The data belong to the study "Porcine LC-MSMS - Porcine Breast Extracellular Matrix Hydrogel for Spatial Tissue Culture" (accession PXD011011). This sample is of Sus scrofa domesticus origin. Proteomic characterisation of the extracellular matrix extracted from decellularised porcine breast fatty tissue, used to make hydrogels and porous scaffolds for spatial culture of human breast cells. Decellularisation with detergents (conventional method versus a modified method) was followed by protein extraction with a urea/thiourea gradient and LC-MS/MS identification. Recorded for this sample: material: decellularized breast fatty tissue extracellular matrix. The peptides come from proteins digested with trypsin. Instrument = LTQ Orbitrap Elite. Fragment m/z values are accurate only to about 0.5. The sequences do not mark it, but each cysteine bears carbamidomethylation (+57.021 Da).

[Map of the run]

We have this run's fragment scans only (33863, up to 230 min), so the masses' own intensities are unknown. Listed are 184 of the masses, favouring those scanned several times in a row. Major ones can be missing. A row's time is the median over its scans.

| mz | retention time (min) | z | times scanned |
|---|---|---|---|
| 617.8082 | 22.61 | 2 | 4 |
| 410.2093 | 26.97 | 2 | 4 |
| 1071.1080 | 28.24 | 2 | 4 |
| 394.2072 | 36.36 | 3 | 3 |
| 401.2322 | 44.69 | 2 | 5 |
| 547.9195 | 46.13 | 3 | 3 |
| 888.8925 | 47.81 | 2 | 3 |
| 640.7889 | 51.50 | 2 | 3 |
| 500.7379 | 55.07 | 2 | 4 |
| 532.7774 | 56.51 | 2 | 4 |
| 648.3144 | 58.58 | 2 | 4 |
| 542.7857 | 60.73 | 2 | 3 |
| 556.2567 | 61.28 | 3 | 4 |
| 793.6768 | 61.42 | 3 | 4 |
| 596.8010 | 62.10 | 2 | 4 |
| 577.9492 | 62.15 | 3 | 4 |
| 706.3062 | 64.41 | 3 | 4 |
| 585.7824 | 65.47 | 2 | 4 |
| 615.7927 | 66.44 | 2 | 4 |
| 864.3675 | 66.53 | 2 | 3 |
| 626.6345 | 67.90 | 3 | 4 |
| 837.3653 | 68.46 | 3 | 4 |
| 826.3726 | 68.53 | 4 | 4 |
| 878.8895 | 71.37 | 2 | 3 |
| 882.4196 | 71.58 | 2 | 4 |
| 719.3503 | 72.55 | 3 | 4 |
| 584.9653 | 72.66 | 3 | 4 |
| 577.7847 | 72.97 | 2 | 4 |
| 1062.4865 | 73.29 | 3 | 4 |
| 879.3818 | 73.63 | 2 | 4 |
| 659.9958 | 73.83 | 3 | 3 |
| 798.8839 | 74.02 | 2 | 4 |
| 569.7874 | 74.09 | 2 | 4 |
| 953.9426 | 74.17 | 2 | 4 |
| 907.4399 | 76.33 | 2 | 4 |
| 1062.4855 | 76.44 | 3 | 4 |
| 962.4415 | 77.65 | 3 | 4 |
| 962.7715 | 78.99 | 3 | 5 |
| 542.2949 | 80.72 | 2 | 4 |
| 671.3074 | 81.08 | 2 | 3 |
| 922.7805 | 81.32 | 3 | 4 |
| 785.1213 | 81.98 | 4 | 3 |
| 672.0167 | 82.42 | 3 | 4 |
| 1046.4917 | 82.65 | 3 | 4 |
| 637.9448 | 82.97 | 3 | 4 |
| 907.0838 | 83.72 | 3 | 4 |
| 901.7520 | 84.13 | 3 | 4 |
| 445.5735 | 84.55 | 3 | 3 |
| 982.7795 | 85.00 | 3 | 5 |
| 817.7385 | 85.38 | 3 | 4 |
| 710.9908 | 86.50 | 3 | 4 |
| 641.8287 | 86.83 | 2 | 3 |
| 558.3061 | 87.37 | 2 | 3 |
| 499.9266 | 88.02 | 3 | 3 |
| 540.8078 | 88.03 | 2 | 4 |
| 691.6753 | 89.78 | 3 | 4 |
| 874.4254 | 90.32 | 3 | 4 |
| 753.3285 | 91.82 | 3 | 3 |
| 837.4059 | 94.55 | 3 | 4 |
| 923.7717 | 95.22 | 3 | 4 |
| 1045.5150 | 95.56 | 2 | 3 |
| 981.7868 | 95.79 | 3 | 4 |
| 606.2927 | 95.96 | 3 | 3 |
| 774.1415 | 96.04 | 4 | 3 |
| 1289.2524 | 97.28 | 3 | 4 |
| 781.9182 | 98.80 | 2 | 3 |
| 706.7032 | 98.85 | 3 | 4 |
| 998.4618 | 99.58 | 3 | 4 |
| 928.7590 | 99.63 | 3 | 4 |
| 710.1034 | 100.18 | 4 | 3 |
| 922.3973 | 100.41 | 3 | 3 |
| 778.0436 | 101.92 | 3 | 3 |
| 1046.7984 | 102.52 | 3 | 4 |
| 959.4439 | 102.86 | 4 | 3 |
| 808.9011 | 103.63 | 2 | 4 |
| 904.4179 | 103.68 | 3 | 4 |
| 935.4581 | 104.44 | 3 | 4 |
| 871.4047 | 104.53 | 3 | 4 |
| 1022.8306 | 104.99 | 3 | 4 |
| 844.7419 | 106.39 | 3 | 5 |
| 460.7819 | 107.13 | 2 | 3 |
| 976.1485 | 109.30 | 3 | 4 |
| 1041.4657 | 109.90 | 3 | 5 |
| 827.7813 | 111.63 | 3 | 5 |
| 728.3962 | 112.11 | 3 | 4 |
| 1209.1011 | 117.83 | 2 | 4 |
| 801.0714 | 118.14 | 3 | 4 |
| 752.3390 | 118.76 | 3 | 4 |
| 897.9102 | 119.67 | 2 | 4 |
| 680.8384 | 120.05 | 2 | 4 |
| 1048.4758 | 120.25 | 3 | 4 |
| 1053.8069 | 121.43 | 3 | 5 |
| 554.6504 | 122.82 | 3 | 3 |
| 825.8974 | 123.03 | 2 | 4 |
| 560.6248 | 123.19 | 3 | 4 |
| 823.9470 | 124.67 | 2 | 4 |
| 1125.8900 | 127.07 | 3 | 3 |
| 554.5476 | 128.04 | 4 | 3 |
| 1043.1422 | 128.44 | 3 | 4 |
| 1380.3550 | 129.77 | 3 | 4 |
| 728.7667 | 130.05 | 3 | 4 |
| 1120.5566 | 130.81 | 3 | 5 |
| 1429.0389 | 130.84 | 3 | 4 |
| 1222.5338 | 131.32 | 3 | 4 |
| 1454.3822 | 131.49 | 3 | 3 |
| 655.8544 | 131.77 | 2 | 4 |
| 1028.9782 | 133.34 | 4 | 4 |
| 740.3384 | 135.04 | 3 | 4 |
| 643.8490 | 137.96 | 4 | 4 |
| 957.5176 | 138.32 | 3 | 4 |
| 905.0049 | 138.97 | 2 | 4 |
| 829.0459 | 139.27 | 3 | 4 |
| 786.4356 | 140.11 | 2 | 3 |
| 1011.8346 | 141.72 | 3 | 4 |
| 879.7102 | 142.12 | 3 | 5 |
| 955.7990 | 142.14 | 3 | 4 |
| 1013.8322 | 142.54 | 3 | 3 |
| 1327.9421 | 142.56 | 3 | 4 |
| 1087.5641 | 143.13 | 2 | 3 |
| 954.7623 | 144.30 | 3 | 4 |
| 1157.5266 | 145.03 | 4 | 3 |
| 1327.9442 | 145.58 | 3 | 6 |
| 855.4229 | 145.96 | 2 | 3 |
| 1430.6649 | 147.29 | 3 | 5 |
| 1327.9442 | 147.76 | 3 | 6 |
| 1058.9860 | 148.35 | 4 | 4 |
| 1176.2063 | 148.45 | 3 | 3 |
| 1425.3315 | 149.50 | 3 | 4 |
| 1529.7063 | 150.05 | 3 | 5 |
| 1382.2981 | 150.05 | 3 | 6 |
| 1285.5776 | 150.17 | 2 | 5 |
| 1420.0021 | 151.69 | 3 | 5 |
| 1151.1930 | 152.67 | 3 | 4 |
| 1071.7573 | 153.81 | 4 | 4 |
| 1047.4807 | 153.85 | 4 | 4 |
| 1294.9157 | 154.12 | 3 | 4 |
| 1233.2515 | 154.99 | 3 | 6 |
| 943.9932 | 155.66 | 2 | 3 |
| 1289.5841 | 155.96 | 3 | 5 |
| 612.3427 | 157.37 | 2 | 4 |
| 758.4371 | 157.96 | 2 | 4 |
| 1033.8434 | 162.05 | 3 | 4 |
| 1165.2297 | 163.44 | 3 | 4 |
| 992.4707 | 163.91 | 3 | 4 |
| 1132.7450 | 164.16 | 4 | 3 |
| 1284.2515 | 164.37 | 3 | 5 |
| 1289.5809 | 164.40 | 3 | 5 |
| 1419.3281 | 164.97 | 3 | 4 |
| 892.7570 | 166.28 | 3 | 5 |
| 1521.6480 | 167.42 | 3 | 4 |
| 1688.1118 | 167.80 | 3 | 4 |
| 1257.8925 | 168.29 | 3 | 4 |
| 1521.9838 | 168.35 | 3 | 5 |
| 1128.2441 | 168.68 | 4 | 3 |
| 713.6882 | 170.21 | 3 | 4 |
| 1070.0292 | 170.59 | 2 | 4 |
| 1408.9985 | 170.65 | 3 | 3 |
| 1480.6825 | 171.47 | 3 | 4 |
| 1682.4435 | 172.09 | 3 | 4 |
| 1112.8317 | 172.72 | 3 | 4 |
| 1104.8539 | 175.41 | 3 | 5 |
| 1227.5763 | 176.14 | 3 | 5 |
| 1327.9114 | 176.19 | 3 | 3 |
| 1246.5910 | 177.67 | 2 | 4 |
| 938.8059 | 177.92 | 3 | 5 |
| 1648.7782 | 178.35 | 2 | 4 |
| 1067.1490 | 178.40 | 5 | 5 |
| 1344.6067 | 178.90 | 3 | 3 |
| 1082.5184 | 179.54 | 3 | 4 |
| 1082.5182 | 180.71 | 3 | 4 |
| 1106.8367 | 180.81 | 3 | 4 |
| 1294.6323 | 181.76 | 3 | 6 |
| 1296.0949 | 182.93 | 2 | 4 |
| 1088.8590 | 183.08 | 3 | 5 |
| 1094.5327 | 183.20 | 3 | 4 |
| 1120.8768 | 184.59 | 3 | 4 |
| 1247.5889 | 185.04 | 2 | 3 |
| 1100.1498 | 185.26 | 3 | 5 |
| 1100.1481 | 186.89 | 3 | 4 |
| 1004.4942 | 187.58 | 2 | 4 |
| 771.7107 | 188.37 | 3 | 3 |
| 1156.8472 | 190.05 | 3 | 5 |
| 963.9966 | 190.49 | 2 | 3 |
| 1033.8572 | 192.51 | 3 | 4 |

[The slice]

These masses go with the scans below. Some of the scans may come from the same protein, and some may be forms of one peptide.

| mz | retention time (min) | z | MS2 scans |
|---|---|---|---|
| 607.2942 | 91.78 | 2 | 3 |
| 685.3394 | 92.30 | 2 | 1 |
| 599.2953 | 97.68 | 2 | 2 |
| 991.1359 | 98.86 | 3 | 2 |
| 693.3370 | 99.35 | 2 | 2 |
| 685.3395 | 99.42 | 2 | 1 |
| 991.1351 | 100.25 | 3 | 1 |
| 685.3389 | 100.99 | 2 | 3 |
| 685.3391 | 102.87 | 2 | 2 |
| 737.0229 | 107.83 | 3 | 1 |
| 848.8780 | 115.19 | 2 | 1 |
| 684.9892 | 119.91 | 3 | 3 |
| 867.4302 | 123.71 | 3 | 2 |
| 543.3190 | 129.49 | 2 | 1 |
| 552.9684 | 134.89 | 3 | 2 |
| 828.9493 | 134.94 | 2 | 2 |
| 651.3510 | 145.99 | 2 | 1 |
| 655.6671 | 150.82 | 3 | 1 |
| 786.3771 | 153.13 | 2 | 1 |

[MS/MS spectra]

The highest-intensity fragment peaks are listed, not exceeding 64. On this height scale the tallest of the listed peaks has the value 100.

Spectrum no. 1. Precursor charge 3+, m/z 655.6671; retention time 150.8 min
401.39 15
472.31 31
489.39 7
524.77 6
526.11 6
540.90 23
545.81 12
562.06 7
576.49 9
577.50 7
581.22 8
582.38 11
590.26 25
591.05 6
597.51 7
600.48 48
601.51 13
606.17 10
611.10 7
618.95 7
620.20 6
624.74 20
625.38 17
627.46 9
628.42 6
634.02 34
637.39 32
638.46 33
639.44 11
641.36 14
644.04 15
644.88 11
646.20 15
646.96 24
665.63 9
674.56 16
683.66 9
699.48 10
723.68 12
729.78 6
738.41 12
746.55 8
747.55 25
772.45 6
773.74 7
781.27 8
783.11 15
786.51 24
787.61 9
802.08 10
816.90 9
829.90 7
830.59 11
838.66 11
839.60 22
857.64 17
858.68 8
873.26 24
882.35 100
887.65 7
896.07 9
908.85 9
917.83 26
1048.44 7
What each peak is: 401.39 (y3+ +LLR), 472.31 (y4+ +A), 600.48 (y5+ +Q), 699.48 (y6+ +V), 786.51 (y7+ +S), 857.64 (y8+ +A), 723.68 (y13++), 781.27 (y14++ +D), 838.66 (y15++ +D), 882.35 (y16++ +S), 917.83 (y17++ +A), 590.26 (b11++), 634.02 (b12++ +S), 683.66 (b13++ +V), 747.55 (b14++ +Q), 783.11 (b15++ +A), 896.07 (b17++ +LL), 489.39 (b9-H2O++), 545.81 (b10-H2O++), 674.56 (b13-H2O++), 738.41 (b14-H2O++), 839.60 (b16++ or y8-H2O+), 601.51 (y5+ iso1), 787.61 (y7+ iso1), 858.68 (y8+ iso1)
Best candidate: MASDDFGRDLASVQALLR (confident, 99%)

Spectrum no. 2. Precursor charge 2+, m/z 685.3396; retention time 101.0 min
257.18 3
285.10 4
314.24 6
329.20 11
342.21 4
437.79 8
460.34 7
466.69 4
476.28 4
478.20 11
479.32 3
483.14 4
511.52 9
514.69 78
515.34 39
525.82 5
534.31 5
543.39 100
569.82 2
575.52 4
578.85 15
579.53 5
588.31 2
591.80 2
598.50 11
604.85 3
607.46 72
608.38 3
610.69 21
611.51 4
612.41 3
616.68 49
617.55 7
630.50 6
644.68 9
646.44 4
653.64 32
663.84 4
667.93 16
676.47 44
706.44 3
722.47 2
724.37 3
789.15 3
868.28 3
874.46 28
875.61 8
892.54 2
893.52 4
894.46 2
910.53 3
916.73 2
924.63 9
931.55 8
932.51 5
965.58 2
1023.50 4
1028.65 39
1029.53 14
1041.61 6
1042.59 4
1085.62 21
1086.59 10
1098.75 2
What each peak is: 329.20 (y3+ +GPR), 460.34 (y4+ +M), 630.50 (y6+ +GL), 874.46 (y8+ +PM[Oxidation]), 437.79 (y8++), 931.55 (y9+ +G), 1028.65 (y10+ +P), 514.69 (y10++), 1085.62 (y11+ +G), 543.39 (y11++), 578.85 (y12++ +A), 607.46 (y13++ +G), 342.21 (b5+), 910.53 (b11+), 1041.61 (b12+ +M), 478.20 (b7-H2O+), 722.47 (b9-H2O+), 892.54 (b11-H2O+), 1023.50 (b12-H2O+), 257.18 (a4+), 314.24 (a5+), 676.47 (prec-H2O++), 479.32 (b7-H2O+ iso1), 875.61 (y8+ iso1), 932.51 (y9+ iso1), 1029.53 (y10+ iso1), 1042.59 (b12+ iso1), 1086.59 (y11+ iso1)
Best candidate: GVGAGPGPM[Oxidation]GLMGPR (leaning, 80%); or GVGAGPGPMGLM[Oxidation]GPR (doubtful, 15%)
The fragments leave the site open.

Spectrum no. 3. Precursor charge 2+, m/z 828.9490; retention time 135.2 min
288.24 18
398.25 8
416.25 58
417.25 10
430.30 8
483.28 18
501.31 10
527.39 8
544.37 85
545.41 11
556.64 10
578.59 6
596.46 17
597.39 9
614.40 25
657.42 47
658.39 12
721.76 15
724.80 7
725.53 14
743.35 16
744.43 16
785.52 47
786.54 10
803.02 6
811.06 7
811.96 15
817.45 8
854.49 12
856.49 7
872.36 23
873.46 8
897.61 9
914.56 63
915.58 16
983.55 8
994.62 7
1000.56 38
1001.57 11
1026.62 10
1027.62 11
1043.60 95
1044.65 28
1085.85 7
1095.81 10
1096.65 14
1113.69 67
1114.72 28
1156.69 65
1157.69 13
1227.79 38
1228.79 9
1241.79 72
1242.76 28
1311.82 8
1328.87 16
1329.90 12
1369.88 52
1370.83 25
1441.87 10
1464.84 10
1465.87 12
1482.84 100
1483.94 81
What each peak is: 288.24 (y2+ +IR), 416.25 (y3+ +Q), 544.37 (y4+ +Q), 657.42 (y5+ +L), 785.52 (y6+ +Q), 914.56 (y7+ +E), 1043.60 (y8+ +E), 1156.69 (y9+ +L), 1227.79 (y10+ +A), 1328.87 (y11+ +T), 1441.87 (y12+ +I), 430.30 (b4+), 501.31 (b5+ +A), 614.40 (b6+ +L), 743.35 (b7+ +E), 872.36 (b8+ +E), 1000.56 (b9+ +Q), 1113.69 (b10+ +L), 1241.79 (b11+ +Q), 1369.88 (b12+ +Q), 1482.84 (b13+ +I), 398.25 (y3-H2O+), 527.39 (y4-NH3+), 897.61 (y7-NH3+), 1026.62 (y8-NH3+), 1311.82 (y11-NH3+), 483.28 (b5-H2O+), 596.46 (b6-H2O+), 725.53 (b7-H2O+), 854.49 (b8-H2O+), 983.55 (b9-NH3+), 1096.65 (b10-NH3+), 1464.84 (b13-H2O+), 1465.87 (b13-NH3+), 417.25 (y3+ iso1), 545.41 (y4+ iso1), 658.39 (y5+ iso1), 786.54 (y6+ iso1), 873.46 (b8+ iso1), 915.58 (y7+ iso1), 1001.57 (b9+ iso1), 1044.65 (y8+ iso1), 1114.72 (b10+ iso1), 1157.69 (y9+ iso1), 1228.79 (y10+ iso1), 1242.76 (b11+ iso1), 1329.90 (y11+ iso1), 1370.83 (b12+ iso1), 1483.94 (b13+ iso1)
Best candidate: SQITALEEQLQQIR (confident, 99%)

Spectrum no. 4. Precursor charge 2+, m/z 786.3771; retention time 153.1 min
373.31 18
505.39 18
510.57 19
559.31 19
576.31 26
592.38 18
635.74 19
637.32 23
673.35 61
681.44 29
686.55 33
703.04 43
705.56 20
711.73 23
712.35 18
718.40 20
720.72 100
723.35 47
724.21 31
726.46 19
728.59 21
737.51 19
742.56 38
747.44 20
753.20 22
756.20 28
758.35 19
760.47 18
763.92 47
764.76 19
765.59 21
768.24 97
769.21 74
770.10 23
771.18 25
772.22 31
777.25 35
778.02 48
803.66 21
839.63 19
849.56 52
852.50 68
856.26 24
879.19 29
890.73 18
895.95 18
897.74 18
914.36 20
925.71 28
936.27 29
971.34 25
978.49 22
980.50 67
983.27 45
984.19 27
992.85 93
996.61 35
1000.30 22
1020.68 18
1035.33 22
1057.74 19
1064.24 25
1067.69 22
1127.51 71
What each peak is: 592.38 (y5+), 849.56 (y7+ +EQ), 996.61 (y8+ +F), 1067.69 (y9+ +A), 505.39 (b5+), 576.31 (b6+ +A), 723.35 (b7+ +F), 852.50 (b8+ +E), 980.50 (b9+ +Q), 1127.51 (b10+ +F), 559.31 (b6-NH3+), 777.25 (prec-H2O++)
Best candidate: AGTFQAFEQFGQQL (leaning, 75%)

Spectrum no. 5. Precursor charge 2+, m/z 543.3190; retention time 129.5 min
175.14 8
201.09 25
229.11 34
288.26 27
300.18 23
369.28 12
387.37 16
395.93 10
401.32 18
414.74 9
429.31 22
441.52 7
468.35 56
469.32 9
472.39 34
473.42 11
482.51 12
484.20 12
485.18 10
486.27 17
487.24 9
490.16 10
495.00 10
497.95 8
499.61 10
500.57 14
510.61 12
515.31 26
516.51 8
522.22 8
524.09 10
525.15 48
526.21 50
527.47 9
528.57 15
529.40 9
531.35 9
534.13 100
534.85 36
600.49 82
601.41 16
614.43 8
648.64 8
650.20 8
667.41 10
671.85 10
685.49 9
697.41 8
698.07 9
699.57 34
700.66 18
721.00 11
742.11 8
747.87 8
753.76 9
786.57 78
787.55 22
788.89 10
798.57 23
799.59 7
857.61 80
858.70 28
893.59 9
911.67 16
Compared with scan 1, the neutral mass is about 879.36 Da lighter. Shared peaks include that scan's y3+, y4+, y5+, y6+, y7+ and y8+.
What each peak is: 175.14 (y1+ +R), 288.26 (y2+ +L), 401.32 (y3+ +L), 472.39 (y4+ +A), 600.49 (y5+ +Q), 699.57 (y6+ +V), 786.57 (y7+ +S), 857.61 (y8+ +A), 429.31 (y8++), 229.11 (b2+ +DL), 300.18 (b3+ +A), 387.37 (b4+ +S), 486.27 (b5+ +V), 614.43 (b6+ +Q), 685.49 (b7+ +A), 798.57 (b8+ +L), 911.67 (b9+ +L), 369.28 (b4-H2O+), 468.35 (b5-H2O+), 667.41 (b7-H2O+), 893.59 (b9-H2O+), 534.13 (prec-H2O++), 469.32 (b5-H2O+ iso1), 473.42 (y4+ iso1), 601.41 (y5+ iso1), 700.66 (y6+ iso1), 787.55 (y7+ iso1), 799.59 (b8+ iso1), 858.70 (y8+ iso1)
Best candidate: DLASVQALLR (confident, 99%)

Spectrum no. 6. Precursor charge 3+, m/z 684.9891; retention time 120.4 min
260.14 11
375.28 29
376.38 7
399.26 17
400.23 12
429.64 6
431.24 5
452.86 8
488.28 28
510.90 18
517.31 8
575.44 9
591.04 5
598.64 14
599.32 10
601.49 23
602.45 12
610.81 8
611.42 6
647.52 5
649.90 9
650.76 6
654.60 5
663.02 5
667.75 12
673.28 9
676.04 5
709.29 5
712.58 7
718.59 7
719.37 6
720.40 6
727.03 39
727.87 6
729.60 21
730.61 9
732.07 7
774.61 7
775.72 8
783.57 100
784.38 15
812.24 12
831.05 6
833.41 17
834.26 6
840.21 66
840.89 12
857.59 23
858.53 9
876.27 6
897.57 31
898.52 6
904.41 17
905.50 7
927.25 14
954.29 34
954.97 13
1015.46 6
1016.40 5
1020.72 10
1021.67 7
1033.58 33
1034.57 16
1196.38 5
What each peak is: 260.14 (y2+ +IK), 375.28 (y3+ +D), 488.28 (y4+ +L), 601.49 (y5+ +L), 729.60 (y6+ +Q), 857.59 (y7+ +Q), 1020.72 (y8+ +Y), 510.90 (y8++), 575.44 (y9++ +E), 667.75 (y11++ +NA), 732.07 (y12++ +Q), 812.24 (y13++ +C), 927.25 (y15++ +TE), 431.24 (b4+), 719.37 (b6+ +CQ), 833.41 (b7+ +N), 904.41 (b8+ +A), 452.86 (b8++), 1033.58 (b9+ +E), 517.31 (b9++), 663.02 (b11++ +YQ), 727.03 (b12++ +Q), 783.57 (b13++ +L), 840.21 (b14++ +L), 897.57 (b15++ +D), 954.29 (b16++ +I), 712.58 (y6-NH3+), 1015.46 (b9-H2O+), 831.05 (b14-H2O++), 376.38 (y3+ iso1), 602.45 (y5+ iso1), 730.61 (y6+ iso1), 834.26 (b7+ iso1), 858.53 (y7+ iso1), 905.50 (b8+ iso1), 1021.67 (y8+ iso1), 1034.57 (b9+ iso1)
Best candidate: AETECQNAEYQQLLDIK (confident, 99%)

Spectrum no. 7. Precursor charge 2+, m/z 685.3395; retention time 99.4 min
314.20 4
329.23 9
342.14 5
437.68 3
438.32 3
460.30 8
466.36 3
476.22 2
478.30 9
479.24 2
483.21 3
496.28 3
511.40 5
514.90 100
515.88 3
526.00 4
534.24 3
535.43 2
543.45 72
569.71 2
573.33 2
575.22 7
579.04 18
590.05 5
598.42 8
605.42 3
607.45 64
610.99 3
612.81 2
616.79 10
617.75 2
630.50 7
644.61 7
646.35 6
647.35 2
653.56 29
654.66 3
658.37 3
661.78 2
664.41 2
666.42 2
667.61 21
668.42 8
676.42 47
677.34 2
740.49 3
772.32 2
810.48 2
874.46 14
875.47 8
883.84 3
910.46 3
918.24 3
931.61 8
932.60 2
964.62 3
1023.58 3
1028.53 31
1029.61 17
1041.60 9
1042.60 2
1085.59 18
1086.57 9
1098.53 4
What each peak is: 329.23 (y3+ +GPR), 460.30 (y4+ +M), 573.33 (y5+ +L), 630.50 (y6+ +G), 874.46 (y8+ +PM[Oxidation]), 1028.53 (y10+ +PG), 514.90 (y10++), 1085.59 (y11+ +G), 543.45 (y11++), 579.04 (y12++ +A), 607.45 (y13++ +G), 342.14 (b5+), 496.28 (b7+ +PG), 740.49 (b9+ +PM[Oxidation]), 910.46 (b11+ +GL), 1041.60 (b12+ +M), 1098.53 (b13+ +G), 478.30 (b7-H2O+), 1023.58 (b12-H2O+), 314.20 (a5+), 676.42 (prec-H2O++), 479.24 (b7-H2O+ iso1), 875.47 (y8+ iso1), 1029.61 (y10+ iso1), 1042.60 (b12+ iso1), 1086.57 (y11+ iso1)
Best candidate: GVGAGPGPM[Oxidation]GLMGPR (confident, 99%)

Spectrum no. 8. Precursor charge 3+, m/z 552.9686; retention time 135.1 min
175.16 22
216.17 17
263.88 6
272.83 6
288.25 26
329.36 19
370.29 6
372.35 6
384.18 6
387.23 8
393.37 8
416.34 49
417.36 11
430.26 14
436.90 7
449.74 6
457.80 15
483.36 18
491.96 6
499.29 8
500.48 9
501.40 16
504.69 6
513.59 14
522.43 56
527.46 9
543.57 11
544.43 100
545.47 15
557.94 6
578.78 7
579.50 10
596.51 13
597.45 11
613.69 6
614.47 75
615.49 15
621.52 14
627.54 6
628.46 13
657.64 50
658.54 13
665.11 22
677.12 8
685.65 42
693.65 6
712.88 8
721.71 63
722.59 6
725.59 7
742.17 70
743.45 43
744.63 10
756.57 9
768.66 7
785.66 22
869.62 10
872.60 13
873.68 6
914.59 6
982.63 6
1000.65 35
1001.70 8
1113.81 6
The same neutral mass as scan 3, at another charge and at about the same time. The peaks in common include that scan's b8+, b9+, b10+, y2+, y3+, y4+, y5+ and y7+.
What each peak is: 175.16 (y1+ +R), 288.25 (y2+ +I), 416.34 (y3+ +Q), 544.43 (y4+ +Q), 272.83 (y4++), 657.64 (y5+ +L), 393.37 (y6++ +Q), 914.59 (y7+ +E), 457.80 (y7++), 522.43 (y8++ +E), 578.78 (y9++ +L), 665.11 (y11++ +TA), 721.71 (y12++ +I), 216.17 (b2+ +SQ), 329.36 (b3+ +I), 430.26 (b4+ +T), 501.40 (b5+ +A), 743.45 (b7+ +LE), 372.35 (b7++), 872.60 (b8+ +E), 436.90 (b8++), 1000.65 (b9+ +Q), 1113.81 (b10+ +L), 621.52 (b11++ +Q), 685.65 (b12++ +Q), 742.17 (b13++ +I), 527.46 (y4-NH3+), 768.66 (y6-NH3+), 513.59 (y8-H2O++), 483.36 (b5-H2O+), 596.51 (b6-H2O+), 982.63 (b9-H2O+), 491.96 (b9-H2O++), 614.47 (b6+ or y10++), 785.66 (y6+ or y13++), 417.36 (y3+ iso1), 545.47 (y4+ iso1), 658.54 (y5+ iso1), 744.63 (b7+ iso1), 873.68 (b8+ iso1), 1001.70 (b9+ iso1)
Best candidate: SQITALEEQLQQIR (confident, 99%)

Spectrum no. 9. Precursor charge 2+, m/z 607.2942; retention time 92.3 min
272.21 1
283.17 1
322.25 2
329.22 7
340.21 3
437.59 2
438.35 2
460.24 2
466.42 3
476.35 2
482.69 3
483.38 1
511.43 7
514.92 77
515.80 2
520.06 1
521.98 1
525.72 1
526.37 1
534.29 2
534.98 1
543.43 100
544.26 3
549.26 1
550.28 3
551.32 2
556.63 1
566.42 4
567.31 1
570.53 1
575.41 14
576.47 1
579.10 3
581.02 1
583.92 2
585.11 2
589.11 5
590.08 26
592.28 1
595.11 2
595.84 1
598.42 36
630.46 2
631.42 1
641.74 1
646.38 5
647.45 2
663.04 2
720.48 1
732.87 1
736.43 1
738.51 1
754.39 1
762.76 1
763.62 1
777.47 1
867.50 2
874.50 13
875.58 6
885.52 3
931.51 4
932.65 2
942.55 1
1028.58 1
Against scan 7, this peptide measures about 156.09 Da lighter. The peaks in common include that scan's y3+, y8+, y10++ and y11++. Moved by the same mass: scan 7's b7+ to 340.21 (b5+ here), b12+ to 885.52 (b10+ here).
What each peak is: 329.22 (y3+ +GPR), 646.38 (y6+ +GLM[Oxidation]), 874.50 (y8+ +PM), 931.51 (y9+ +G), 466.42 (y9++), 514.92 (y10++ +P), 543.43 (y11++ +G), 340.21 (b5+), 885.52 (b10+), 322.25 (b5-H2O+), 550.28 (b7-H2O+), 867.50 (b10-H2O+), 598.42 (prec-H2O++), 647.45 (y6+ iso1), 875.58 (y8+ iso1), 932.65 (y9+ iso1)
Best candidate: GAGPGPMGLM[Oxidation]GPR (leaning, 80%); or GAGPGPM[Oxidation]GLMGPR (doubtful, 10%); or GAGPGP[Oxidation]MGLMGPR (doubtful, 5%)
The fragments leave the site open.

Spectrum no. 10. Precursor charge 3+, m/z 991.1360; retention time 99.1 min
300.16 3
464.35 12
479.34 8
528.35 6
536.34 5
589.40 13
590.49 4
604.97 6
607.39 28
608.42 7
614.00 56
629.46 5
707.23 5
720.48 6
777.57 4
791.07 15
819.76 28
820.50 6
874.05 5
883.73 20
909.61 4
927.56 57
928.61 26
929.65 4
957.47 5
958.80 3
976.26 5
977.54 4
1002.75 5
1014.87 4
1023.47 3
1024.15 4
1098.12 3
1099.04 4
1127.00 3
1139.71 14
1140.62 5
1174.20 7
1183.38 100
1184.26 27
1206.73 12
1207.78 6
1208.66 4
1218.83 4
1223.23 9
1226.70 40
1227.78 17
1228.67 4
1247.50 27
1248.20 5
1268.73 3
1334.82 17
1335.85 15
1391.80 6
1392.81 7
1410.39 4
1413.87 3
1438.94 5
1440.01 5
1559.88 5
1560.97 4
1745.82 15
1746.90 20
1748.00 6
What each peak is: 528.35 (y6+), 629.46 (y7+ +T), 927.56 (y10+ +P[Oxidation]GQ), 464.35 (y10++), 1226.70 (y13+ +P[Oxidation]GE), 614.00 (y13++), 791.07 (y17++), 819.76 (y18++ +G), 883.73 (y19++ +Q), 1098.12 (y23++), 1183.38 (y25++ +P[Oxidation]G), 1218.83 (y26++ +A), 1247.50 (y27++ +G), 479.34 (b6+), 536.34 (b7+ +G), 607.39 (b8+ +A), 720.48 (b9+ +P[Oxidation]), 777.57 (b10+ +G), 1206.73 (b14+), 1334.82 (b15+ +Q), 1391.80 (b16+ +G), 1559.88 (b18+ +PA), 1745.82 (b20+ +GE), 909.61 (y10-H2O+), 1174.20 (y25-H2O++), 589.40 (b8-H2O+), 1099.04 (b25-H2O++), 590.49 (b8-H2O+ iso1), 608.42 (b8+ iso1), 928.61 (y10+ iso1), 1207.78 (b14+ iso1), 1227.78 (y13+ iso1), 1335.85 (b15+ iso1), 1392.81 (b16+ iso1), 1560.97 (b18+ iso1), 1746.90 (b20+ iso1)
Best candidate: GPPGAVGAP[Oxidation]GPQGFQGPAGEP[Oxidation]GEP[Oxidation]GQTGPAGAR (tentative, 40%)

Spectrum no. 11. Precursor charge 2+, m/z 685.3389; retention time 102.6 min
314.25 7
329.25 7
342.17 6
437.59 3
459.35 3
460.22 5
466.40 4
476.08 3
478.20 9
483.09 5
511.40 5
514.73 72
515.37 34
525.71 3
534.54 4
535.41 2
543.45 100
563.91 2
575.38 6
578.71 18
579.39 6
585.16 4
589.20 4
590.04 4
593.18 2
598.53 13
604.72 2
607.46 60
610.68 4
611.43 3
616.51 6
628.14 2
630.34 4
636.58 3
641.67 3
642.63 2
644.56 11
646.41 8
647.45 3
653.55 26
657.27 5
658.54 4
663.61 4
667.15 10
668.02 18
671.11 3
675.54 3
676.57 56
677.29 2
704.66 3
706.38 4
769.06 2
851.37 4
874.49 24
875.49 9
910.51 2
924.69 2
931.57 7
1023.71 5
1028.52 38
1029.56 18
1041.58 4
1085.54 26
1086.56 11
Same precursor as scan 7, but 3 min later. A modification may sit on another residue here, which would move the fragments between the two sites. The peaks in common include that scan's y3+, y8+, y10+, y10++, y11+, y11++, y12++ and y13++.
What each peak is: 329.25 (y3+ +GPR), 646.41 (y6+ +GLM[Oxidation]), 874.49 (y8+ +PM), 931.57 (y9+ +G), 1028.52 (y10+ +P), 514.73 (y10++), 1085.54 (y11+ +G), 543.45 (y11++), 578.71 (y12++ +A), 607.46 (y13++ +G), 342.17 (b5+), 1041.58 (b12+), 459.35 (y4-NH3+), 478.20 (b7-H2O+), 575.38 (b8-H2O+), 706.38 (b9-H2O+), 314.25 (a5+), 676.57 (prec-H2O++), 647.45 (y6+ iso1), 875.49 (y8+ iso1), 1029.56 (y10+ iso1), 1086.56 (y11+ iso1)
Best candidate: GVGAGPGPMGLM[Oxidation]GPR (leaning, 80%); or GVGAGPGPM[Oxidation]GLMGPR (doubtful, 20%)
The fragments leave the site open.

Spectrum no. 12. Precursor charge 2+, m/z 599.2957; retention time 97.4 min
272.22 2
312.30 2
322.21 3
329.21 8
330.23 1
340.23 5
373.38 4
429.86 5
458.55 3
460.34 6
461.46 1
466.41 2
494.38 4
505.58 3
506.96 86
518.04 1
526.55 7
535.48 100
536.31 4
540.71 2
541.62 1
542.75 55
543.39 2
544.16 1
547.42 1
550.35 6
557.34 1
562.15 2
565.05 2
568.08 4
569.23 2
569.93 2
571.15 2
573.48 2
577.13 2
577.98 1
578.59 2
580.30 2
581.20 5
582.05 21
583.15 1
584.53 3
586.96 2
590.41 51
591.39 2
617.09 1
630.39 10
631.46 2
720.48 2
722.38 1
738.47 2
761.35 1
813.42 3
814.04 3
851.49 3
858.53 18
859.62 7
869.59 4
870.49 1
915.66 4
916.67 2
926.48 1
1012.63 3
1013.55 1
Against scan 7, the neutral mass is about 172.09 Da lighter. Recurring here: scan 7's y3+, y4+, y5+ and y6+. Moved by the same mass: that scan's b11+ to 738.47 (b9+ here), b12+ to 869.59 (b10+ here).
What each peak is: 272.22 (y2+ +PR), 329.21 (y3+ +G), 460.34 (y4+ +M), 573.48 (y5+ +L), 630.39 (y6+ +G), 858.53 (y8+ +PM), 429.86 (y8++), 915.66 (y9+ +G), 1012.63 (y10+ +P), 506.96 (y10++), 535.48 (y11++ +G), 340.23 (b5+), 738.47 (b9+), 869.59 (b10+ +M), 322.21 (b5-H2O+), 550.35 (b7-H2O+), 720.48 (b9-H2O+), 851.49 (b10-H2O+), 590.41 (prec-H2O++), 461.46 (y4+ iso1), 631.46 (y6+ iso1), 859.62 (y8+ iso1), 870.49 (b10+ iso1), 916.67 (y9+ iso1), 1013.55 (y10+ iso1)
Best candidate: GAGPGPMGLMGPR (confident, 99%)

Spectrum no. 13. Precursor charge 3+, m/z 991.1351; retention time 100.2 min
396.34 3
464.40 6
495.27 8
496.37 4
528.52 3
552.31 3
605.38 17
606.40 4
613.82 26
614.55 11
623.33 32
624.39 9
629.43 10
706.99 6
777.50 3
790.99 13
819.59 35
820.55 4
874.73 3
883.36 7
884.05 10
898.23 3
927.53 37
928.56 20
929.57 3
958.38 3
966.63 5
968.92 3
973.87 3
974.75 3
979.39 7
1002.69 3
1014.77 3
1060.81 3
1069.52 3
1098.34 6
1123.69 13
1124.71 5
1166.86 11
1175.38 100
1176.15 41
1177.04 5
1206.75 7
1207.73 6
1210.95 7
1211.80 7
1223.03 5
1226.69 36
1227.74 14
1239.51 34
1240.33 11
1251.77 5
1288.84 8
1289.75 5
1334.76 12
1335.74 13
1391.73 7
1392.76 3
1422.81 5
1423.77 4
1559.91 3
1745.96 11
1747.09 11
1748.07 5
What each peak is: 528.52 (y6+), 629.43 (y7+ +T), 927.53 (y10+ +P[Oxidation]GQ), 464.40 (y10++), 1226.69 (y13+ +P[Oxidation]GE), 613.82 (y13++), 706.99 (y15++ +GE), 790.99 (y17++ +PA), 819.59 (y18++ +G), 1098.34 (y23++), 1175.38 (y25++ +PG), 1210.95 (y26++ +A), 1239.51 (y27++ +G), 1288.84 (y28++ +V), 396.34 (b5+), 495.27 (b6+ +V), 552.31 (b7+ +G), 623.33 (b8+ +A), 777.50 (b10+ +PG), 1002.69 (b12+ +PQ), 1206.75 (b14+ +GF), 1334.76 (b15+ +Q), 1391.73 (b16+ +G), 1559.91 (b18+ +PA), 1745.96 (b20+ +GE), 1166.86 (y25-NH3++), 605.38 (b8-H2O+), 606.40 (b8-H2O+ iso1), 624.39 (b8+ iso1), 928.56 (y10+ iso1), 1207.73 (b14+ iso1), 1227.74 (y13+ iso1), 1392.76 (b16+ iso1), 1747.09 (b20+ iso1)
Best candidate: GPP[Oxidation]GAVGAPGPQGFQGPAGEP[Oxidation]GEP[Oxidation]GQTGPAGAR (doubtful, 35%)

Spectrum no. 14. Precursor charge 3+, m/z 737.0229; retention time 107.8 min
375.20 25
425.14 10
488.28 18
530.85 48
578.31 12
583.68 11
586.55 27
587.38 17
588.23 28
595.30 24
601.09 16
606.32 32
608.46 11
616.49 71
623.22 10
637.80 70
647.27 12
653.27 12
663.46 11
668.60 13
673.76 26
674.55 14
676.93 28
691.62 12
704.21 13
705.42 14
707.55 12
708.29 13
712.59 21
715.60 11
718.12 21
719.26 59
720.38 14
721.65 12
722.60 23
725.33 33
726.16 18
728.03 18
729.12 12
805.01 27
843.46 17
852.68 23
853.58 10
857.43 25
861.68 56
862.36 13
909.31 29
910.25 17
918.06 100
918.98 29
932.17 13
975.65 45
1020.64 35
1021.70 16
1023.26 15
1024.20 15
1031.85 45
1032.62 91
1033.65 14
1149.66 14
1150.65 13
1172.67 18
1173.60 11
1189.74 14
Against scan 6, the neutral mass is about 156.10 Da heavier. The peaks in common include that scan's y3+, y4+, y7+ and y8+. Shifted by that mass, divided by the ion's charge: that scan's b8++ to 530.85 (b9++ here), b9++ to 595.30 (b10++ here), b12++ to 805.01 (b13++ here), b13++ to 861.68 (b14++ here), b14++ to 918.06 (b15++ here).
What each peak is: 375.20 (y3+ +DIK), 488.28 (y4+ +L), 857.43 (y7+ +QQL), 1020.64 (y8+ +Y), 1149.66 (y9+ +E), 530.85 (b9++), 595.30 (b10++ +E), 676.93 (b11++ +Y), 805.01 (b13++ +QQ), 861.68 (b14++ +L), 918.06 (b15++ +L), 975.65 (b16++ +D), 1031.85 (b17++ +I), 1021.70 (y8+ iso1)
Best candidate: RAETECQNAEYQQLLDIK (confident, 99%)

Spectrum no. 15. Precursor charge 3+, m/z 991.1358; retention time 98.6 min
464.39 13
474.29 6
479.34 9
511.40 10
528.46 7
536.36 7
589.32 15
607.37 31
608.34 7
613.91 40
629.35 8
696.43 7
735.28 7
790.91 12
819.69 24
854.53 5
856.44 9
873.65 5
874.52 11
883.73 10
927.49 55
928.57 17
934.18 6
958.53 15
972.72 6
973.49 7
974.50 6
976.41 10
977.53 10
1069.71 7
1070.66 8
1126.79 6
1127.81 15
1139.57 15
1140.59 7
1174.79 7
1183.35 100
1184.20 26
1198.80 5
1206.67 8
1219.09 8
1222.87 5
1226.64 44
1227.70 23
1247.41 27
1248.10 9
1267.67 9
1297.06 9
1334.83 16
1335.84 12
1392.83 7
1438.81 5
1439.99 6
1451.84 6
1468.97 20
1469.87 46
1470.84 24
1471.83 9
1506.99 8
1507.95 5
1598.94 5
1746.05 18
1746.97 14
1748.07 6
What each peak is: 528.46 (y6+), 629.35 (y7+ +T), 927.49 (y10+ +P[Oxidation]GQ), 464.39 (y10++), 1226.64 (y13+ +P[Oxidation]GE), 613.91 (y13++), 790.91 (y17++), 819.69 (y18++ +G), 883.73 (y19++ +Q), 1126.79 (y24++), 1183.35 (y25++ +P[Oxidation]), 1247.41 (y27++ +GA), 1297.06 (y28++ +V), 479.34 (b6+), 536.36 (b7+ +G), 607.37 (b8+ +A), 874.52 (b11+ +P[Oxidation]GP), 1206.67 (b14+ +QGF), 1334.83 (b15+ +Q), 696.43 (b16++ +G), 873.65 (b20++), 958.53 (b22++ +P[Oxidation]G), 1222.87 (b27++), 511.40 (y6-NH3+), 589.32 (b8-H2O+), 856.44 (b11-H2O+), 1070.66 (b24-H2O++), 608.34 (b8+ iso1), 928.57 (y10+ iso1), 1227.70 (y13+ iso1), 1335.84 (b15+ iso1)
Best candidate: GPPGAVGAP[Oxidation]GPQGFQGPAGEP[Oxidation]GEP[Oxidation]GQTGPAGAR (doubtful, 35%)

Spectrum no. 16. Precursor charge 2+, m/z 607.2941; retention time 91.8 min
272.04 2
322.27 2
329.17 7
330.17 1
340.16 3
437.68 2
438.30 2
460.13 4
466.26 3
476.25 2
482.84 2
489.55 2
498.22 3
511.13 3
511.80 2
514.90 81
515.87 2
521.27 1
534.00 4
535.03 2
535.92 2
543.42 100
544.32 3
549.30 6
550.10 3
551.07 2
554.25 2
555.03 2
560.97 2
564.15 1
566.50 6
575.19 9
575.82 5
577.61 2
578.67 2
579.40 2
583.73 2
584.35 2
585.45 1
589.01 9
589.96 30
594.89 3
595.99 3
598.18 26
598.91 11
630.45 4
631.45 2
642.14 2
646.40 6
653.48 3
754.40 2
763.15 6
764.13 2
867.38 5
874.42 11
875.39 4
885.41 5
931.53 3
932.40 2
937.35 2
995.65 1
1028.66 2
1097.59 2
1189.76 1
Compared with scan 12, the neutral mass is about 16.00 Da heavier. The peaks in common include that scan's b5+, y3+, y4+ and y6+. Moved by the same mass, divided by the ion's charge: that scan's b10+ to 885.41, y8+ to 874.42, y8++ to 437.68, y9+ to 931.53, y10++ to 514.90.
What each peak is: 329.17 (y3+ +GPR), 460.13 (y4+ +M), 630.45 (y6+ +GL), 874.42 (y8+ +P[Oxidation]M), 437.68 (y8++), 931.53 (y9+ +G), 466.26 (y9++), 514.90 (y10++ +P), 543.42 (y11++ +G), 340.16 (b5+), 885.41 (b10+), 322.27 (b5-H2O+), 867.38 (b10-H2O+), 598.18 (prec-H2O++), 631.45 (y6+ iso1), 875.39 (y8+ iso1), 932.40 (y9+ iso1)
Best candidate: GAGPGP[Oxidation]MGLMGPR (tentative, 60%); or GAGPGPM[Oxidation]GLMGPR (doubtful, 20%); or GAGPGPMGLM[Oxidation]GPR (doubtful, 15%)
The fragments leave the site open.

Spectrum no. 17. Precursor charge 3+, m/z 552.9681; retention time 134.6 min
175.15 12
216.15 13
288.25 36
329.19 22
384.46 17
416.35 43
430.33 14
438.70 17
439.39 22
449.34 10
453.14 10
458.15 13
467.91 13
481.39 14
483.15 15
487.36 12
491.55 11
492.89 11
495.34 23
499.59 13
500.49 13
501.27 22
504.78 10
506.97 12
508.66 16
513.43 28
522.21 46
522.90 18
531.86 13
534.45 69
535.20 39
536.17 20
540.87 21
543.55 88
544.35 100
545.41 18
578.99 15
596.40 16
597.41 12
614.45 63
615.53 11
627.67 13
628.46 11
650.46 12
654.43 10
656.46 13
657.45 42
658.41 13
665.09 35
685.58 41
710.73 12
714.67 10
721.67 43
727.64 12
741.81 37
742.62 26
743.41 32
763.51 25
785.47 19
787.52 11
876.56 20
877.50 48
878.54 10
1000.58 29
The same neutral mass as scan 3, at another charge. Recurring here: that scan's b5+, b7+, b9+, y2+, y3+, y4+, y5+ and y6+.
What each peak is: 175.15 (y1+ +R), 288.25 (y2+ +I), 416.35 (y3+ +Q), 544.35 (y4+ +Q), 657.45 (y5+ +L), 785.47 (y6+ +Q), 458.15 (y7++ +E), 522.21 (y8++ +E), 578.99 (y9++ +L), 665.09 (y11++ +TA), 721.67 (y12++ +I), 216.15 (b2+ +SQ), 329.19 (b3+ +I), 430.33 (b4+ +T), 501.27 (b5+ +A), 743.41 (b7+ +LE), 1000.58 (b9+ +EQ), 685.58 (b12++ +LQQ), 741.81 (b13++ +I), 596.40 (b6-H2O+), 614.45 (y10++ or b6+), 545.41 (y4+ iso1), 658.41 (y5+ iso1)
Best candidate: SQITALEEQLQQIR (confident, 99%)

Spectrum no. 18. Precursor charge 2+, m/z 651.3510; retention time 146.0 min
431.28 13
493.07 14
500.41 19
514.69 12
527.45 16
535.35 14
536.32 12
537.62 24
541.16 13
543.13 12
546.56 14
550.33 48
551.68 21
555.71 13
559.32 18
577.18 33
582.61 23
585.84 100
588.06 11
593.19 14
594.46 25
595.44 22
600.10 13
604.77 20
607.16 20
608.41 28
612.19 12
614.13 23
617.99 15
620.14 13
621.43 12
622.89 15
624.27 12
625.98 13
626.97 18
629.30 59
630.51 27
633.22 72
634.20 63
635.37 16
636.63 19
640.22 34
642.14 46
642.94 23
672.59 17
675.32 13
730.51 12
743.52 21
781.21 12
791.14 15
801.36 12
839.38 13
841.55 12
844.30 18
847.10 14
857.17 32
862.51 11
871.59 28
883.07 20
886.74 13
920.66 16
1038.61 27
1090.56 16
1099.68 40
What each peak is: 431.28 (y4+), 871.59 (b8+), 1099.68 (b10+ +EV), 559.32 (y5+ or b5+), 743.52 (y7+ or b7+), 642.14 (prec-H2O++)
Best candidate: TQLDTLAQEVAL (tentative, 50%)

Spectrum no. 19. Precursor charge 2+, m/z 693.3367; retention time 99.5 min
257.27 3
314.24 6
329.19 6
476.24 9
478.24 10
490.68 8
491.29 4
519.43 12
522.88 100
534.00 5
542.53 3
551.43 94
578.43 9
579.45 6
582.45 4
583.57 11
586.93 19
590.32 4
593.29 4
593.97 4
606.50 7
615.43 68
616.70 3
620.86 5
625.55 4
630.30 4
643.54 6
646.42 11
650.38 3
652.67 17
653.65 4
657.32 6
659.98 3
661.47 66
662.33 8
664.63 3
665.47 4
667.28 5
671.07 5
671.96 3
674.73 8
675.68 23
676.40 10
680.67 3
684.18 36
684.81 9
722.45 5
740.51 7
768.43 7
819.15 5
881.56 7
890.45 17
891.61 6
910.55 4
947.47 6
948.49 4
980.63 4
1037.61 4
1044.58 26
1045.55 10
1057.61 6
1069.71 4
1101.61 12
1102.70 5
Relative to scan 7, this peptide measures about 15.99 Da heavier. Shared peaks include scan 7's b9+, b11+ and y3+. Shifted by that mass: that scan's b12+ to 1057.61, y4+ to 476.24, y6+ to 646.42, y8+ to 890.45, y10+ to 1044.58.
What each peak is: 329.19 (y3+ +GPR), 476.24 (y4+ +M[Oxidation]), 646.42 (y6+ +GL), 890.45 (y8+ +PM[Oxidation]), 947.47 (y9+ +G), 1044.58 (y10+ +P), 522.88 (y10++), 1101.61 (y11+ +G), 551.43 (y11++), 586.93 (y12++ +A), 615.43 (y13++ +G), 593.29 (b8+), 740.51 (b9+ +M[Oxidation]), 910.55 (b11+ +GL), 1057.61 (b12+ +M[Oxidation]), 478.24 (b7-H2O+), 722.45 (b9-H2O+), 257.27 (a4+), 314.24 (a5+), 684.18 (prec-H2O++), 891.61 (y8+ iso1), 948.49 (y9+ iso1), 1045.55 (y10+ iso1), 1102.70 (y11+ iso1)
Best candidate: GVGAGPGPM[Oxidation]GLM[Oxidation]GPR (confident, 99%)

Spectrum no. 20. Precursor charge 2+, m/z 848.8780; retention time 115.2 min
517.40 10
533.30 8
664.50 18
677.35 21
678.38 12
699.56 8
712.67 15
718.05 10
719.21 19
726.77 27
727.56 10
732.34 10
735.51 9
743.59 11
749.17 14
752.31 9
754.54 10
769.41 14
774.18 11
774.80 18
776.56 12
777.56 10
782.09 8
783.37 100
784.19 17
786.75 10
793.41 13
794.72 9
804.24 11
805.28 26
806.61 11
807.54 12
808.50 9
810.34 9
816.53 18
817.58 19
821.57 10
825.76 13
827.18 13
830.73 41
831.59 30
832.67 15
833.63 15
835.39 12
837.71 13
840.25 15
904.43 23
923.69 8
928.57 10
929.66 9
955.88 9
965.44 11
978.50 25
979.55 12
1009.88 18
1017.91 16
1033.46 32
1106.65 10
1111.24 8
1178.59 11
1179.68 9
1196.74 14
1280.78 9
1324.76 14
Relative to scan 6, the neutral mass is about 356.20 Da lighter. Shared peaks include scan 6's b6+, b8+ and b9+. Moved by the same mass: that scan's y8+ to 664.50 (y5+ here).
What each peak is: 664.50 (y5+), 793.41 (y6+ +E), 978.50 (y8+ +NA), 1106.65 (y9+ +Q), 719.21 (b6+), 904.43 (b8+ +NA), 1033.46 (b9+ +E), 1196.74 (b10+ +Y), 1324.76 (b11+ +Q), 1178.59 (b10-H2O+), 840.25 (prec-H2O++), 979.55 (y8+ iso1), 1179.68 (b10-H2O+ iso1)
Best candidate: AETECQNAEYQQLL (confident, 99%)

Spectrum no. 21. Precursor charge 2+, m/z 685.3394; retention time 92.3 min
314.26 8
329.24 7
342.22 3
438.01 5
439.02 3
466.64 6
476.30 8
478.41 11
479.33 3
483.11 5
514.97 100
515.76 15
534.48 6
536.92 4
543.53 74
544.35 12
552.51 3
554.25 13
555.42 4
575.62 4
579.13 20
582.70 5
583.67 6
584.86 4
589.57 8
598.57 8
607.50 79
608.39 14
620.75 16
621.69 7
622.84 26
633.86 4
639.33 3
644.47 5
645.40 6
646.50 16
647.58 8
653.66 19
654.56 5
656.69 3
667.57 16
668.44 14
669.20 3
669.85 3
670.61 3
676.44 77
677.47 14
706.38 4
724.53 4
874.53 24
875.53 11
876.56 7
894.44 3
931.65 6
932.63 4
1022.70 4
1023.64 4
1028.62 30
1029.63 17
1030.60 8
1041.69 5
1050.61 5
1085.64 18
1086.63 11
The same precursor as scan 7, but 7 min earlier. A modification may sit on another residue here, which would move the fragments between the two sites. Recurring here: that scan's y3+, y8+, y10+, y10++, y11+, y11++, y12++ and y13++.
What each peak is: 329.24 (y3+ +GPR), 476.30 (y4+ +M[Oxidation]), 646.50 (y6+ +GL), 874.53 (y8+ +PM), 931.65 (y9+ +G), 1028.62 (y10+ +P), 514.97 (y10++), 1085.64 (y11+ +G), 543.53 (y11++), 579.13 (y12++ +A), 607.50 (y13++ +G), 342.22 (b5+), 724.53 (b9+), 894.44 (b11+ +GL), 1041.69 (b12+ +M[Oxidation]), 478.41 (b7-H2O+), 706.38 (b9-H2O+), 1023.64 (b12-H2O+), 314.26 (a5+), 676.44 (prec-H2O++), 479.33 (b7-H2O+ iso1), 647.58 (y6+ iso1), 875.53 (y8+ iso1), 932.63 (y9+ iso1), 1029.63 (y10+ iso1), 1086.63 (y11+ iso1)
Best candidate: GVGAGPGPMGLM[Oxidation]GPR (confident, 99%)

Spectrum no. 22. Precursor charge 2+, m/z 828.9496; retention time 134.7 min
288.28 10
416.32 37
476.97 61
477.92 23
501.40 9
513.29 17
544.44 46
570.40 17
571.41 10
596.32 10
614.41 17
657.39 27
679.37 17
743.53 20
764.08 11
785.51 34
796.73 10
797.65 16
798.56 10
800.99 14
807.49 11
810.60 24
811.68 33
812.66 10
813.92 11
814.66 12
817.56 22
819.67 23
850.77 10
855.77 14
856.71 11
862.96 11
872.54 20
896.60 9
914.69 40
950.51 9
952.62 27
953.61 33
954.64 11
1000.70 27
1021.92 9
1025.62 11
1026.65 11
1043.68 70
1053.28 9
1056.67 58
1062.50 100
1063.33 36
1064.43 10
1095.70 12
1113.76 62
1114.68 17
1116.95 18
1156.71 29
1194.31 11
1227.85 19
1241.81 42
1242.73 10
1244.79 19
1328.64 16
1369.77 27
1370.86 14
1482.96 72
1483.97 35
The same neutral mass as scan 8, at another charge and at about the same time. The peaks in common include that scan's b8+, b9+, b10+, y2+, y3+, y4+, y5+ and y7+.
What each peak is: 288.28 (y2+ +IR), 416.32 (y3+ +Q), 544.44 (y4+ +Q), 657.39 (y5+ +L), 785.51 (y6+ +Q), 914.69 (y7+ +E), 1043.68 (y8+ +E), 1156.71 (y9+ +L), 1227.85 (y10+ +A), 1328.64 (y11+ +T), 501.40 (b5+), 614.41 (b6+ +L), 743.53 (b7+ +E), 872.54 (b8+ +E), 1000.70 (b9+ +Q), 1113.76 (b10+ +L), 1241.81 (b11+ +Q), 1369.77 (b12+ +Q), 1482.96 (b13+ +I), 896.60 (y7-H2O+), 1025.62 (y8-H2O+), 596.32 (b6-H2O+), 1095.70 (b10-H2O+), 1114.68 (b10+ iso1), 1242.73 (b11+ iso1), 1370.86 (b12+ iso1), 1483.97 (b13+ iso1)
Best candidate: SQITALEEQLQQIR (confident, 99%)

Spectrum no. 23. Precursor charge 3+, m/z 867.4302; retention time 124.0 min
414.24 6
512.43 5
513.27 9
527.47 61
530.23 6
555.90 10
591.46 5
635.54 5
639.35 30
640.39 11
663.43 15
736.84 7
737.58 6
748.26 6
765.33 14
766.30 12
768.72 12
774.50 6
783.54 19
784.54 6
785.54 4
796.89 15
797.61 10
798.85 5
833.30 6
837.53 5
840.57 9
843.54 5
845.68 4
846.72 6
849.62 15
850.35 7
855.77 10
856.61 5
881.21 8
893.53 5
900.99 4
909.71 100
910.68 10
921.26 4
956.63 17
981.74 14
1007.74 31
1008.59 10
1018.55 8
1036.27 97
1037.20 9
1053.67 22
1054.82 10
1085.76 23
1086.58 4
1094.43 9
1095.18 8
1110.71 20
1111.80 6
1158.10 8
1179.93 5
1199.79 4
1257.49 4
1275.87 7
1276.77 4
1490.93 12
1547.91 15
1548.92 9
What each peak is: 639.35 (y7+), 843.54 (y9+ +GF), 956.63 (y10+ +P[Oxidation]), 1053.67 (y11+ +P), 527.47 (y11++), 1110.71 (y12+ +G), 555.90 (y12++), 591.46 (y13++ +A), 663.43 (y15++ +GS), 768.72 (y17++ +PI), 796.89 (y18++ +G), 881.21 (y20++ +PA), 909.71 (y21++ +G), 1007.74 (y23++ +PV), 1036.27 (y24++ +G), 1085.76 (y25++ +V), 530.23 (b6+), 783.54 (b9+ +GPV), 840.57 (b10+ +G), 1275.87 (b15+), 1490.93 (b18+ +GSA), 1547.91 (b19+ +G), 774.50 (b19++), 981.74 (b23++), 1094.43 (b26++ +PGA), 512.43 (b6-H2O+), 513.27 (b6-NH3+), 640.39 (y7+ iso1), 784.54 (b9+ iso1), 1054.82 (y11+ iso1), 1111.80 (y12+ iso1), 1276.77 (b15+ iso1), 1548.92 (b19+ iso1)
Best candidate: GNDGSVGPVGPAGPIGSAGPP[Oxidation]GFPGAP[Oxidation]GPK (tentative, 60%); or GNDGSVGPVGPAGPIGSAGPP[Oxidation]GFP[Oxidation]GAPGPK (doubtful, 10%)
The fragments leave the site open.

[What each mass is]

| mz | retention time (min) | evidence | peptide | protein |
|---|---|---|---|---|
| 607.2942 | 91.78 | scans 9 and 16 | GAGPGPMGLM[Oxidation]GPR (site uncertain) | COL1A2 |
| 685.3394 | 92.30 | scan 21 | GVGAGPGPMGLM[Oxidation]GPR | COL1A2 |
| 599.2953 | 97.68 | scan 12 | GAGPGPMGLMGPR | COL1A2 |
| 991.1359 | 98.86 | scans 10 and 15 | GPPGAVGAP[Oxidation]GPQGFQGPAGEP[Oxidation]GEP[Oxidation]GQTGPAGAR (only a guess) | COL1A2, if the peptide is right |
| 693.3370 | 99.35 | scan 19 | GVGAGPGPM[Oxidation]GLM[Oxidation]GPR | COL1A2 |
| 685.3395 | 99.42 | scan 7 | GVGAGPGPM[Oxidation]GLMGPR | COL1A2 |
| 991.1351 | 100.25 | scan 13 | GPP[Oxidation]GAVGAPGPQGFQGPAGEP[Oxidation]GEP[Oxidation]GQTGPAGAR (only a guess) | COL1A2, if the peptide is right |
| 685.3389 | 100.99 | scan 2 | GVGAGPGPM[Oxidation]GLMGPR (site uncertain) | COL1A2 |
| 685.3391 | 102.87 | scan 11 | GVGAGPGPMGLM[Oxidation]GPR (site uncertain) | COL1A2 |
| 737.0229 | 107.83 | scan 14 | RAETECQNAEYQQLLDIK | KRT10 (or a close relative) |
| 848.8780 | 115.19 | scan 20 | AETECQNAEYQQLL | KRT10 (or a close relative) |
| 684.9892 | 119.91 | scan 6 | AETECQNAEYQQLLDIK | KRT10 (or a close relative) |
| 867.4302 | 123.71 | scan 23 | GNDGSVGPVGPAGPIGSAGPP[Oxidation]GFPGAP[Oxidation]GPK (uncertain) | COL1A2, if the peptide is right |
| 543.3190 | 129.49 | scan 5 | DLASVQALLR | SPTAN1 |
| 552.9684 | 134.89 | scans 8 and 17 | SQITALEEQLQQIR | KRT10 (or a close relative) |
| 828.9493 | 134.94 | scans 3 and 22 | SQITALEEQLQQIR | KRT10 (or a close relative) |
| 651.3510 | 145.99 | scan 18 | TQLDTLAQEVAL (uncertain) | CLEC3B, if the peptide is right |
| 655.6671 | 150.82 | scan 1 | MASDDFGRDLASVQALLR | SPTAN1 |
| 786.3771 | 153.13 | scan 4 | AGTFQAFEQFGQQL (uncertain) | SPTAN1, if the peptide is right |

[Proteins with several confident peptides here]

- Scans 1 and 5: 2 peptides of Spectrin alpha chain, non-erythrocytic 1 (SPTAN1, A0A0B8RZ36). These scans cover residues 278-295 of its 2452 residues. Scan 4 may belong here too.
- Scans 2, 7, 9, 11, 12, 16, 19 and 21: 2 peptides of Alpha2 chain of type I collagen (COL1A2, A0A1S7J1Y9). These scans cover residues 85-99 of its 1366 residues. Scans 10, 13, 15 and 23 may belong here too.
- Scans 3, 6, 8, 14, 17, 20 and 22: 4 peptides of Keratin, type I cytoskeletal 10 (KRT10, I3LDS3). These scans cover residues 421-451 of its 613 residues.